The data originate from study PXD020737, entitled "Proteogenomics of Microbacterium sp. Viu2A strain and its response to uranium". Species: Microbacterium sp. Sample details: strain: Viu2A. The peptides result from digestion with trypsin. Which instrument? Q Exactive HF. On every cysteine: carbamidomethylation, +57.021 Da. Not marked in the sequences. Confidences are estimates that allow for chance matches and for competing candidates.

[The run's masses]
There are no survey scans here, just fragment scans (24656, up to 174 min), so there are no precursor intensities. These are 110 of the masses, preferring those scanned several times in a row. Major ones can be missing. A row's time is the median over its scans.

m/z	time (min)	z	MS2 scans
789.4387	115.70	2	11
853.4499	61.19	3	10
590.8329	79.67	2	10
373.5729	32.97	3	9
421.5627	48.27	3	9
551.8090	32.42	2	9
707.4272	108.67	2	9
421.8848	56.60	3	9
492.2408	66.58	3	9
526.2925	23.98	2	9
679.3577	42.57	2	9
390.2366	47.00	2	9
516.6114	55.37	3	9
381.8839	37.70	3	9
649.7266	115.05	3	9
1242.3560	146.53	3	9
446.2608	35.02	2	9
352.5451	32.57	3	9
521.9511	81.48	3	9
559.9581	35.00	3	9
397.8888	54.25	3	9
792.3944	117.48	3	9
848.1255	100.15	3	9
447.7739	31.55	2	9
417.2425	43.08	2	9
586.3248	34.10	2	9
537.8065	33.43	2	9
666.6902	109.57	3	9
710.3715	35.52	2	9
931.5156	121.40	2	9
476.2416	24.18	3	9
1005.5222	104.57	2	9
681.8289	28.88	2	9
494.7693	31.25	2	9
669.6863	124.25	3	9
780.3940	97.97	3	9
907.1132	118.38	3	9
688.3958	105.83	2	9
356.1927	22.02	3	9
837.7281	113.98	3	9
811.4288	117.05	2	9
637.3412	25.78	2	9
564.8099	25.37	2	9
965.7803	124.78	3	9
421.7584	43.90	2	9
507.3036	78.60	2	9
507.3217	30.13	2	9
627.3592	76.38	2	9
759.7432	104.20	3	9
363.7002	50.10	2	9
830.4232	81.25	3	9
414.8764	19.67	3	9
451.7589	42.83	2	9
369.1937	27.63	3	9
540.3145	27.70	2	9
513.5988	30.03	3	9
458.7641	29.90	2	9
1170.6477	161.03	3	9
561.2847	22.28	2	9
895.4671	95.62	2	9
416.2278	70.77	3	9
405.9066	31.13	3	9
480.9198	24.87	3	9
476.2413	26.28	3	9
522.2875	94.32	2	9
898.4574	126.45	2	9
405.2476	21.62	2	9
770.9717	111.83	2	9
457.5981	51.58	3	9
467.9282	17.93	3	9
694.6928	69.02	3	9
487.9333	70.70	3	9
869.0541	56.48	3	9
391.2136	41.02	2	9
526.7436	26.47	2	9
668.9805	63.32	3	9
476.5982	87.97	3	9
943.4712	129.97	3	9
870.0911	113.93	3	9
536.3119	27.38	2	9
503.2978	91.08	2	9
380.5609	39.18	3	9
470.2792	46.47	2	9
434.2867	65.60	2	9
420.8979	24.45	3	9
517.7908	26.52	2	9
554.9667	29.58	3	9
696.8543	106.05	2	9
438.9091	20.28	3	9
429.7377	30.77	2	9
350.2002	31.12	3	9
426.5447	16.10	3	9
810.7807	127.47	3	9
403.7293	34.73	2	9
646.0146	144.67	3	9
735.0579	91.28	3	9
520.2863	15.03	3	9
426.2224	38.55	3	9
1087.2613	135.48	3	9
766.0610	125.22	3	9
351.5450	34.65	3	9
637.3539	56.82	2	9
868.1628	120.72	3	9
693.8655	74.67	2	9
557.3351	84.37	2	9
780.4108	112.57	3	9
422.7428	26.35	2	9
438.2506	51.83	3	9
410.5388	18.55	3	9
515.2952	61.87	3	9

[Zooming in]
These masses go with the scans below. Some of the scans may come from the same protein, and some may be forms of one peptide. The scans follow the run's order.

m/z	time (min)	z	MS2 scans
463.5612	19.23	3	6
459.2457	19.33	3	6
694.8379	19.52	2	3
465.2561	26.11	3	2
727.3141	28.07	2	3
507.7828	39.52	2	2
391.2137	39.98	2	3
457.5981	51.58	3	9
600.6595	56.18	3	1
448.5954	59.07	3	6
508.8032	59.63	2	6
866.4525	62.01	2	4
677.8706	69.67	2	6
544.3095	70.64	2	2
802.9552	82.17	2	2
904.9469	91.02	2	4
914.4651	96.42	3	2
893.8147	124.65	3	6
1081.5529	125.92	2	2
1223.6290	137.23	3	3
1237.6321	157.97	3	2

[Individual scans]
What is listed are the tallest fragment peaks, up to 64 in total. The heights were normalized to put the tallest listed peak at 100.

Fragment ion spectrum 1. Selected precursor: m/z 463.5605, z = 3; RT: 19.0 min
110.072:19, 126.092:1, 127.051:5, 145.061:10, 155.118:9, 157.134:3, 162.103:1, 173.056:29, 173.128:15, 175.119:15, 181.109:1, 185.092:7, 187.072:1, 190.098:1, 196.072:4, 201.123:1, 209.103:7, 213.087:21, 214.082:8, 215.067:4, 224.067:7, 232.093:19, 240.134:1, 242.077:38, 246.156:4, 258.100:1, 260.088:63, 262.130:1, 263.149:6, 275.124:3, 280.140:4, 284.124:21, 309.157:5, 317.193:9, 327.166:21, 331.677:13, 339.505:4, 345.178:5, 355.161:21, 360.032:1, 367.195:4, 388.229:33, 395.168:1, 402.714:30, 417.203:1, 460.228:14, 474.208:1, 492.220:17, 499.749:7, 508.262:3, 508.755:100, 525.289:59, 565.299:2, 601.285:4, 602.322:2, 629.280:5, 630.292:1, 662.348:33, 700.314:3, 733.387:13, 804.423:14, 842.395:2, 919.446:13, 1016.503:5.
Fragment assignments: 110.072 [Imm-H], 145.061 [a2], 173.056 [b2], 173.128 [SI-CO internal], 175.119 [y1], 181.109 [AH-CO internal], 185.092 [PD-CO internal], 187.072 [DA internal], 201.123 [SI internal], 209.103 [AH internal], 213.087 [PD internal], 232.093 [a3], 242.077 [b3-H2O], 246.156 [y2], 260.088 [b3], 263.149 [y5²⁺], 275.124 [HH internal], 280.140 [AAH internal], 284.124 [PDA internal], 317.193 [y3], 331.677 [y6²⁺], 355.161 [b4-H2O], 367.195 [y7²⁺], 388.229 [y4], 395.168 [DAAH internal], 402.714 [y8²⁺], 460.228 [y9²⁺], 492.220 [b10-H2O²⁺], 499.749 [y10-H2O²⁺], 508.262 [y5-NH3], 508.755 [y10²⁺], 525.289 [y5], 565.299 [y11²⁺], 629.280 [PDAAHH internal], 662.348 [y6], 733.387 [y7], 804.423 [y8], 919.446 [y9], 1016.503 [y10]
Best candidate: DGSIPDAAHHAAAR (prob. 99%)

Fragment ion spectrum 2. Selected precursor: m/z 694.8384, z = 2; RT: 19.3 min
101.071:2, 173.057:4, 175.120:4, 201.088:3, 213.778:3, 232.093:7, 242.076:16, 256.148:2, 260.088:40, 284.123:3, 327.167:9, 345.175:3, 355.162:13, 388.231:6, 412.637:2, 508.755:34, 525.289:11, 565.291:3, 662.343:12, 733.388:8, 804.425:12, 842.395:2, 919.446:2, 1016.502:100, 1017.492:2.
Same neutral mass as scan 1, in a different charge state and at about the same time. Recurring here: scan 1's y5, y6, y7, y8, y9, y10, y10²⁺ and y11²⁺.
Fragment assignments: 173.057 [b2], 175.120 [y1], 232.093 [a3], 242.076 [b3-H2O], 260.088 [b3], 284.123 [PDA internal], 355.162 [b4-H2O], 388.231 [y4], 508.755 [y10²⁺], 525.289 [y5], 565.291 [y11²⁺], 662.343 [y6], 733.388 [y7], 804.425 [y8], 919.446 [y9], 1016.502 [y10]
Best candidate: DGSIPDAAHHAAAR (prob. 99%)

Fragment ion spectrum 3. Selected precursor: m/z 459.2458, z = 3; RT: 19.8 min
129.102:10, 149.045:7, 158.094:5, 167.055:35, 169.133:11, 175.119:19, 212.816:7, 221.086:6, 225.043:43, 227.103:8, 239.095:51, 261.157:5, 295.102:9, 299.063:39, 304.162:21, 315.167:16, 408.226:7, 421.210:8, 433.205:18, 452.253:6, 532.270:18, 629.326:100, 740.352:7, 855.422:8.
Fragment assignments: 158.094 [y1-NH3], 175.119 [y1], 227.103 [PE internal], 261.157 [b5²⁺], 304.162 [y2], 315.167 [y5²⁺], 421.210 [PPPE internal], 433.205 [y3], 532.270 [y4], 629.326 [y5], 740.352 [y6-H2O], 855.422 [y7]
Best candidate: PKTPPPEPVEER (prob. 99%)

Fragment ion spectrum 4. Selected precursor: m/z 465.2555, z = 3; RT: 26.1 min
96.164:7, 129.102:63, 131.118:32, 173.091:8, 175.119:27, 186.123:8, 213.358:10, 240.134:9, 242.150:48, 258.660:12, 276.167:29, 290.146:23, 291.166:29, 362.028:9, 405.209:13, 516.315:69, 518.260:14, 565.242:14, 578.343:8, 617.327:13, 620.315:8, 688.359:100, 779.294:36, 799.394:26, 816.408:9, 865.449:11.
Fragment assignments: none
Best candidate: unassigned

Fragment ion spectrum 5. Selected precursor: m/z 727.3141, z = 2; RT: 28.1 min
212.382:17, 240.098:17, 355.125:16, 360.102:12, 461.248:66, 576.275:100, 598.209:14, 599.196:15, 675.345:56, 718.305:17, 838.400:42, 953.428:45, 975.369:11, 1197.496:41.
Fragment assignments: 240.098 [b2-NH3], 355.125 [b3-NH3], 360.102 [DED internal], 461.248 [y5], 576.275 [y6], 598.209 [b5-H2O], 599.196 [b5-NH3], 675.345 [y7], 718.305 [parent-H2O²⁺], 838.400 [y8], 953.428 [y9], 975.369 [b8-H2O], 1197.496 [y11]
Best candidate: QQDEDYVDGSAAR (prob. 99%)

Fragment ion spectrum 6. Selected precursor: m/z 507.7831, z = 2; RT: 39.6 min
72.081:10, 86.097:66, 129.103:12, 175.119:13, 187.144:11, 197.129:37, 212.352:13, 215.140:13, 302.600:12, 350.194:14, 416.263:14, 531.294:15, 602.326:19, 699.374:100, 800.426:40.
Fragment assignments: 86.097 [Imm-L/I], 175.119 [y1], 187.144 [a2], 197.129 [b2-H2O], 215.140 [b2], 350.194 [y6²⁺], 416.263 [y3], 531.294 [y4], 602.326 [y5], 699.374 [y6], 800.426 [y7]
Best candidate: ITTPADLQR (prob. 99%)

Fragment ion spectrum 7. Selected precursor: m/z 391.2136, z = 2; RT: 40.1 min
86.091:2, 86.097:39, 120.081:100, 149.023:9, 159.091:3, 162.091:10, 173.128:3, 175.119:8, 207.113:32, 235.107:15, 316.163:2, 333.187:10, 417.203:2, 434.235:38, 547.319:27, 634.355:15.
Fragment assignments: 86.097 [Imm-L/I], 120.081 [Imm-F], 175.119 [y1], 207.113 [a2], 235.107 [b2], 316.163 [y3-NH3], 333.187 [y3], 434.235 [y4], 547.319 [y5], 634.355 [y6]
Best candidate: FSITGTR (prob. 99%)

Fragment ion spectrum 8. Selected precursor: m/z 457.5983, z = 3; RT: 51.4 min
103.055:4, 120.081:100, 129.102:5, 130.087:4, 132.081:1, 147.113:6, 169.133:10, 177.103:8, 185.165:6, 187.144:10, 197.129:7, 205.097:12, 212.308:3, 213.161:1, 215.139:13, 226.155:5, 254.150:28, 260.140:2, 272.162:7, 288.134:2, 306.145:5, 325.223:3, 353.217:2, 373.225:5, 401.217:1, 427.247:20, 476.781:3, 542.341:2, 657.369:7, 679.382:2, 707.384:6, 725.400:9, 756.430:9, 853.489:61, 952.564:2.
Fragment assignments: 120.081 [Imm-F], 129.102 [y1-H2O], 130.087 [y1-NH3], 147.113 [y1], 169.133 [VP-CO internal], 177.103 [a2], 185.165 [LV-CO internal], 187.144 [TL-CO internal], 197.129 [VP internal], 205.097 [b2], 213.161 [LV internal], 215.139 [TL internal], 272.162 [y3-NH3], 288.134 [b3-H2O], 306.145 [b3], 401.217 [b4-H2O], 427.247 [y8²⁺], 476.781 [y9²⁺], 542.341 [y5], 657.369 [y6], 756.430 [y7], 853.489 [y8], 952.564 [y9]
Best candidate: FGTLVPVDRPAAK (prob. 99%)

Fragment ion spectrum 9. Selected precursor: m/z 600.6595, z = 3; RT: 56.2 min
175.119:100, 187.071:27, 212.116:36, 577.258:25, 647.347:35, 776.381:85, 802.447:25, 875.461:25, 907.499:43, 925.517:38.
Fragment assignments: 175.119 [y1], 187.071 [b2], 647.347 [y5], 776.381 [y6], 875.461 [y7], 907.499 [b8-H2O], 925.517 [b8]
Best candidate: EGLNLRLEVEEQSKR (prob. 90%)

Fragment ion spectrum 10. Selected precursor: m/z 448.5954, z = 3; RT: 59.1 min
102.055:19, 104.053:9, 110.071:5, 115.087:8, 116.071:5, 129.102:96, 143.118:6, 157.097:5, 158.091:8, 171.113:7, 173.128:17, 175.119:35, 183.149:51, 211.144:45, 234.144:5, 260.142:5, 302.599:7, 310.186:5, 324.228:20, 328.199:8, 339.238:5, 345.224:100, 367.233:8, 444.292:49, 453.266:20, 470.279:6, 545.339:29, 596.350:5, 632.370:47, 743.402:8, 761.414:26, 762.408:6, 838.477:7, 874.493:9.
Fragment assignments: 102.055 [Imm-E], 104.053 [Imm-M], 129.102 [VG-CO internal], 143.118 [GI-CO internal], 157.097 [VG internal], 158.091 [y1-NH3], 171.113 [GI internal], 175.119 [y1], 183.149 [PI-CO internal], 211.144 [PI internal], 260.142 [b2], 324.228 [PII internal], 328.199 [y3-NH3], 339.238 [KPI internal], 345.224 [y3], 444.292 [y4], 470.279 [b4], 545.339 [y5], 632.370 [y6], 743.402 [y7-H2O], 761.414 [y7], 874.493 [y8]
Best candidate: MKPIIESTVGIR (prob. 99%)

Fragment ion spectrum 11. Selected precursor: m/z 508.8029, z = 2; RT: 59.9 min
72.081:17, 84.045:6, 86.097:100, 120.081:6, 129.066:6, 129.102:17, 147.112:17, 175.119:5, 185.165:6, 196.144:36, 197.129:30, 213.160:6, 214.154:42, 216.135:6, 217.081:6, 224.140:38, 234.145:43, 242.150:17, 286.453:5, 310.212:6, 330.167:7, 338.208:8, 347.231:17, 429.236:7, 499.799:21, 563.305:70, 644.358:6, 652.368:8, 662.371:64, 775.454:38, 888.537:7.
Fragment assignments: 72.081 [Imm-V], 84.045 [Imm-E-H2O], 86.097 [Imm-L/I], 129.102 [y1-H2O], 147.112 [y1], 185.165 [IV-CO internal], 213.160 [IV internal], 214.154 [a2], 216.135 [y2-H2O], 217.081 [SE internal], 224.140 [b2-H2O], 234.145 [y2], 242.150 [b2], 330.167 [SEL internal], 338.208 [b3-NH3], 347.231 [y3], 429.236 [IVSE internal], 499.799 [parent-H2O²⁺], 563.305 [y5], 644.358 [y6-H2O], 652.368 [b6-H2O], 662.371 [y6], 775.454 [y7], 888.537 [y8]
Best candidate: QLIVSELSK (prob. 99%)

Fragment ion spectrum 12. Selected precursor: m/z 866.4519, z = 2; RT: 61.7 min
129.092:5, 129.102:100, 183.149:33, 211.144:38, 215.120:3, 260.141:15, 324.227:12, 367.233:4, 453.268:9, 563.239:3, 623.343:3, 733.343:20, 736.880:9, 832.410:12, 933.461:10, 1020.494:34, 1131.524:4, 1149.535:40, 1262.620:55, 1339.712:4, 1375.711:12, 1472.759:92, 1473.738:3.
Against scan 10, this peptide measures about 388.12 Da heavier. Recurring here: that scan's b2. Shifted by that mass: that scan's y1 to 563.239 (y5 here), y3 to 733.343 (y7 here), y4 to 832.410 (y8 here), y5 to 933.461 (y9 here), y6 to 1020.494 (y10 here).
Fragment assignments: 183.149 [PI-CO internal], 211.144 [PI internal], 260.141 [b2], 324.227 [PII internal], 453.268 [PIIE internal], 563.239 [y5], 733.343 [y7], 736.880 [y14²⁺], 832.410 [y8], 933.461 [y9], 1020.494 [y10], 1131.524 [y11-H2O], 1149.535 [y11], 1262.620 [y12], 1375.711 [y13], 1472.759 [y14]
Best candidate: MKPIIESTVGIRGTDD (prob. 99%)

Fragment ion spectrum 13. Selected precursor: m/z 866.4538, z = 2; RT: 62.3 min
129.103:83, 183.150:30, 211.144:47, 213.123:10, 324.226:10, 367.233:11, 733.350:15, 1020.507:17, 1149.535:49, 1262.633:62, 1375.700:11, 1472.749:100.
Same precursor as scan 12. The peaks in common include that scan's y7, y10, y11, y12, y13 and y14.
Fragment assignments: 183.150 [PI-CO internal], 211.144 [PI internal], 324.226 [PII internal], 733.350 [y7], 1020.507 [y10], 1149.535 [y11], 1262.633 [y12], 1375.700 [y13], 1472.749 [y14]
Best candidate: MKPIIESTVGIRGTDD (prob. 90%)

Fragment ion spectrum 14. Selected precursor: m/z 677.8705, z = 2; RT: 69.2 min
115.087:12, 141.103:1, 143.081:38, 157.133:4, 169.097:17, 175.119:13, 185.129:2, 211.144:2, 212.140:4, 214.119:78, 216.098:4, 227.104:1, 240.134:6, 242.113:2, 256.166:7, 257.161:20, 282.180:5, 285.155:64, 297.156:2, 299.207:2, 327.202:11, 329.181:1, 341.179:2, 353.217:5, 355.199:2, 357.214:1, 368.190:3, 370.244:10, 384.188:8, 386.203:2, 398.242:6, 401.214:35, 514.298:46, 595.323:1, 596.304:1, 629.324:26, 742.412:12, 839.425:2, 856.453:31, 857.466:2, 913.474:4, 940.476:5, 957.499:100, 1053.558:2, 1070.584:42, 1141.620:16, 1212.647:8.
Fragment assignments: 115.087 [a2], 143.081 [b2], 157.133 [AI-CO internal], 175.119 [y1], 185.129 [AI internal], 211.144 [LP internal], 214.119 [b3], 216.098 [TN internal], 227.104 [PE internal], 256.166 [AAI internal], 257.161 [a4], 285.155 [b4], 327.202 [AAAI internal], 329.181 [ITN internal], 357.214 [AAIT internal], 370.244 [a5], 384.188 [y3-NH3], 398.242 [b5], 401.214 [y3], 514.298 [y4], 595.323 [b7-H2O], 596.304 [b7-NH3], 629.324 [y5], 742.412 [y6], 839.425 [y7-NH3], 856.453 [y7], 940.476 [y8-NH3], 957.499 [y8], 1053.558 [y9-NH3], 1070.584 [y9], 1141.620 [y10], 1212.647 [y11]
Best candidate: AAAAITNLDLPER (prob. 99%)

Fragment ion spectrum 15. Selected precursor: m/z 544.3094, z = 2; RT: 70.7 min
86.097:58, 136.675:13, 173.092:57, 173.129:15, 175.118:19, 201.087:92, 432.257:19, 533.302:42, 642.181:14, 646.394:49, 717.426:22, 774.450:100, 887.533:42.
Fragment assignments: 86.097 [Imm-L/I], 173.092 [a2], 175.118 [y1], 201.087 [b2], 432.257 [y4], 533.302 [y5], 646.394 [y6], 717.426 [y7], 774.450 [y8], 887.533 [y9]
Best candidate: AELGALTSLGR (prob. 99%)

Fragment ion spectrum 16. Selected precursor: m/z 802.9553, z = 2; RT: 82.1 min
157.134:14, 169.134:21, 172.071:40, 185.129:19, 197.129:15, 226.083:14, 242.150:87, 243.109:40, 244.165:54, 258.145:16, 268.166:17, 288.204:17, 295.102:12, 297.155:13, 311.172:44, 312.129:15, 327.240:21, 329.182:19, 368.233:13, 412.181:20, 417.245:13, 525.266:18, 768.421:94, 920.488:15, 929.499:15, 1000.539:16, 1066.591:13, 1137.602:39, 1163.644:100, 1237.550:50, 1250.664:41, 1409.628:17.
Fragment assignments: 157.134 [a2], 185.129 [b2], 242.150 [b3], 244.165 [y2], 258.145 [GLS internal], 329.182 [AGLS internal], 412.181 [PDAQ internal], 525.266 [PDAQI internal], 768.421 [y7], 1066.591 [y10], 1163.644 [y11], 1250.664 [y12]
Best candidate: IAGLSPANIPDAQIPK (prob. 90%)
Probable second peptide in the scan: NGASVVVNDLNADHANAVVEEIR, charge 3, m/z 802.74; its peaks: 172.071 [b2], 243.109 [b3], 288.204 [y2], 417.245 [y3], 929.499 [y8], 1000.539 [y9], 1137.602 [y10]

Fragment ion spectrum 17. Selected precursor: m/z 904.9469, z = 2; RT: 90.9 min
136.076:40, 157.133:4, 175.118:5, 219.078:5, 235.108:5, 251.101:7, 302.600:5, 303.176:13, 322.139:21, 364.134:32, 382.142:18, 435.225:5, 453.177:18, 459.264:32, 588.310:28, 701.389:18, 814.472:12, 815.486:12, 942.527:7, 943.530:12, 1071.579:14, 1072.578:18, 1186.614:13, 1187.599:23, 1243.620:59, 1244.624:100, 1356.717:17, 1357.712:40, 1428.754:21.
Fragment assignments: 136.076 [Imm-Y], 175.118 [y1], 219.078 [b2], 235.108 [YA internal], 251.101 [SY internal], 303.176 [y2], 322.139 [SYA internal], 364.134 [b3-H2O], 382.142 [b3], 435.225 [SYAL internal], 453.177 [b4], 459.264 [y4], 588.310 [y5], 701.389 [y6], 814.472 [y7], 942.527 [y8], 1071.579 [y9], 1072.578 [y9 M+1], 1243.620 [y11], 1356.717 [y12]
Best candidate: MSYALGDEQLLEGVQR (prob. 99%)

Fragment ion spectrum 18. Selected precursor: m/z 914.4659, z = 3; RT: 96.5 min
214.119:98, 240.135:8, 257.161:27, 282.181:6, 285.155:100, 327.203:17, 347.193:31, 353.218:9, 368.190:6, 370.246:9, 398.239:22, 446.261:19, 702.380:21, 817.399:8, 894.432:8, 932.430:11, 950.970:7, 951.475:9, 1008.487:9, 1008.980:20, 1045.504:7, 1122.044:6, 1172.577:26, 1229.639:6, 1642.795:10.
Relative to scan 14, this peptide measures about 1386.65 Da heavier. The peaks in common include that scan's b3, b4 and b5.
Fragment assignments: 214.119 [b3], 257.161 [a4], 285.155 [b4], 327.203 [AAAI internal], 347.193 [y3], 370.246 [a5], 398.239 [b5], 446.261 [y4], 702.380 [y6], 817.399 [y7], 894.432 [y16²⁺], 932.430 [y8], 950.970 [y17²⁺], 951.475 [y17²⁺ M+1], 1008.487 [y18²⁺], 1008.980 [y18²⁺ M+1], 1045.504 [y9], 1122.044 [y20²⁺], 1172.577 [y21²⁺]
Best candidate: AAAAITNLDLPERASAMLDDQQVAEK (prob. 99%)

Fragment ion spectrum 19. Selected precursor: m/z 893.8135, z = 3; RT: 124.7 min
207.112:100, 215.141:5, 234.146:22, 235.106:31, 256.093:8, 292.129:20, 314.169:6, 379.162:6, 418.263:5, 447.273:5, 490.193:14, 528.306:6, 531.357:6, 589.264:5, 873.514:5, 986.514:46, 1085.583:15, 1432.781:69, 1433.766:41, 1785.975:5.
Fragment assignments: 207.112 [a2], 215.141 [TI internal], 234.146 [y2], 235.106 [b2], 292.129 [b3], 314.169 [IEA internal], 379.162 [b4], 418.263 [y4], 447.273 [PHLV internal], 490.193 [b5-H2O], 589.264 [b6-H2O], 986.514 [y9], 1085.583 [y10], 1432.781 [y13]
Best candidate: SFGSEVTIIEALPHLVPNEDIALSK (prob. 90%)

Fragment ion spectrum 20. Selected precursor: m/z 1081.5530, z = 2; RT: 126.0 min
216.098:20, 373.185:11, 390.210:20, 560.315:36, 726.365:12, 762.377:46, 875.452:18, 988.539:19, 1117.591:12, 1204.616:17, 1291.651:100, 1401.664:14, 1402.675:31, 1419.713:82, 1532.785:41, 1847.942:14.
Fragment assignments: 216.098 [b2], 373.185 [y4-NH3], 390.210 [y4], 560.315 [y6], 726.365 [b7-NH3], 762.377 [y8], 875.452 [y9], 988.539 [y10], 1117.591 [y11], 1204.616 [y12], 1291.651 [y13], 1402.675 [y14-NH3], 1419.713 [y14], 1532.785 [y15], 1847.942 [y18]
Best candidate: NTVSDLLQSSEIISDAVSAGR (prob. 99%)

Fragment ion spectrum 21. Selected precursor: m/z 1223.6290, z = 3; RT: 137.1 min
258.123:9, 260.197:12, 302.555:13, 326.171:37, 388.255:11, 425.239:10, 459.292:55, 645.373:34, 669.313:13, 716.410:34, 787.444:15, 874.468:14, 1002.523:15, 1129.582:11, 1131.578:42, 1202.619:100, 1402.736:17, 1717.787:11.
Fragment assignments: 258.123 [AW internal], 260.197 [y2], 326.171 [PEV internal], 388.255 [y3], 425.239 [PEVV internal], 459.292 [y4], 645.373 [y5], 716.410 [y6], 787.444 [y7], 874.468 [y8], 1002.523 [y9], 1129.582 [b12], 1131.578 [y10], 1202.619 [y11], 1402.736 [y13]
Best candidate: SLLSANSSAVQAIVGEPEVVEDASIAEQSAAWAQLK (prob. 90%)

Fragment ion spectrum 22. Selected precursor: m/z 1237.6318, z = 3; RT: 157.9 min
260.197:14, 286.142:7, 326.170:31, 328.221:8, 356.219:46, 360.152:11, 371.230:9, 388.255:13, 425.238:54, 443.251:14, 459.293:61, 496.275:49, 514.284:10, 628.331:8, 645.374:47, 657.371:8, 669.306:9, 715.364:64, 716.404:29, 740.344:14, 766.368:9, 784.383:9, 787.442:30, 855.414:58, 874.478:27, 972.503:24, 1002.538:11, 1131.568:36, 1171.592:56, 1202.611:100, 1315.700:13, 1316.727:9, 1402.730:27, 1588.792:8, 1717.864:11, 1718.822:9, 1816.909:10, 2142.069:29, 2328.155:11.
Relative to scan 21, this peptide measures about 42.01 Da heavier. Shared peaks include that scan's y5, y6, y7, y8, y9, y10, y11 and y13. Shifted by that mass: that scan's b12 to 1171.592.
Fragment assignments: 260.197 [y2], 286.142 [VGE internal], 326.170 [PEV internal], 328.221 [a3], 356.219 [b3], 360.152 [SANS internal], 371.230 [y3-NH3], 388.255 [y3], 425.238 [b4-H2O], 443.251 [b4], 459.293 [y4], 496.275 [b5-H2O], 514.284 [b5], 628.331 [b6], 645.374 [y5], 669.306 [PEVVED internal], 715.364 [b7], 716.404 [y6], 784.383 [b8-H2O], 787.442 [y7], 855.414 [b9-H2O], 874.478 [y8], 972.503 [b10], 1002.538 [y9], 1131.568 [y10], 1171.592 [b12], 1202.611 [y11], 1315.700 [y12], 1402.730 [y13], 1588.792 [y15], 1816.909 [y17], 2142.069 [y20], 2328.155 [y22]
Best candidate: [+42.0106]-SLLSANSSAVQAIVGEPEVVEDASIAEQSAAWAQLK (prob. 99%)

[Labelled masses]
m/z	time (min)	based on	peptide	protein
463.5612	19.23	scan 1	DGSIPDAAHHAAAR	Uncharacterized protein (A0A4Y4B7H5)
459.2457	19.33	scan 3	PKTPPPEPVEER	DNA topoisomerase (ATP-hydrolyzing) (A0AAD3ZZX7)
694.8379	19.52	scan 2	DGSIPDAAHHAAAR	Uncharacterized protein (A0A4Y4B7H5)
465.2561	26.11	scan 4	unknown	-
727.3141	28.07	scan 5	QQDEDYVDGSAAR	ilvC
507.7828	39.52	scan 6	ITTPADLQR	ispDF
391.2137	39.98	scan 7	FSITGTR	Uncharacterized protein (A0A4Y4B7H5)
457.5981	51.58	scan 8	FGTLVPVDRPAAK	tig
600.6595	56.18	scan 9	EGLNLRLEVEEQSKR	DUF3710 domain-containing protein (A0AAD3X549)
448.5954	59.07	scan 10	MKPIIESTVGIR	Uncharacterized protein (A0A4Y4B7H5)
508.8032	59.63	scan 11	QLIVSELSK	Aminotransferase (A0AAD3ZZ84)
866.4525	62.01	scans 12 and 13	MKPIIESTVGIRGTDD	Uncharacterized protein (A0A4Y4B7H5)
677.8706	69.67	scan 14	AAAAITNLDLPER	Uncharacterized protein (A0A4Y4B7H5)
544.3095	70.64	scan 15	AELGALTSLGR	DNA topoisomerase (ATP-hydrolyzing) (A0AAD3ZZX7)
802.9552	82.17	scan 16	IAGLSPANIPDAQIPK	pdhD
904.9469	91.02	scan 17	MSYALGDEQLLEGVQR	Aminotransferase (A0AAD3ZZ84)
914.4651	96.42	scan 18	AAAAITNLDLPERASAMLDDQQVAEK	Uncharacterized protein (A0A4Y4B7H5)
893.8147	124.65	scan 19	SFGSEVTIIEALPHLVPNEDIALSK	pdhD
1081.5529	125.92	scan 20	NTVSDLLQSSEIISDAVSAGR	Carbonic anhydrase (A0ACD4B2T9)
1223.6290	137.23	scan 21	SLLSANSSAVQAIVGEPEVVEDASIAEQSAAWAQLK	a variant or close relative of Uncharacterized protein (A0A4Y4B7H5)
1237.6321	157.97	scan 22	[+42.0106]-SLLSANSSAVQAIVGEPEVVEDASIAEQSAAWAQLK	a variant or close relative of Uncharacterized protein (A0A4Y4B7H5)

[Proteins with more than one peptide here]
- Scans 1, 2, 7, 10, 12, 13, 14, 18, 21 and 22: 7 peptides of Uncharacterized protein (MLI01_26230, A0A4Y4B7H5, Microbacterium maritypicum) or of its close relatives.
- Scans 3 and 15: 2 peptides of DNA topoisomerase (ATP-hydrolyzing) (F6W70_08890, A0AAD3ZZX7, Microbacterium maritypicum). These scans cover residues 2-13 and 559-569 of its 813 residues.
- Scans 11 and 17: 2 peptides of Aminotransferase (F6W70_03125, A0AAD3ZZ84, Microbacterium maritypicum). These scans cover residues 306-314 and 378-393 of its 399 residues.
- Scans 16 and 19: 2 peptides of Dihydrolipoyl dehydrogenase (pdhD, A0A4Y4B627, Microbacterium maritypicum). These scans cover residues 189-213 and 324-339 of its 457 residues.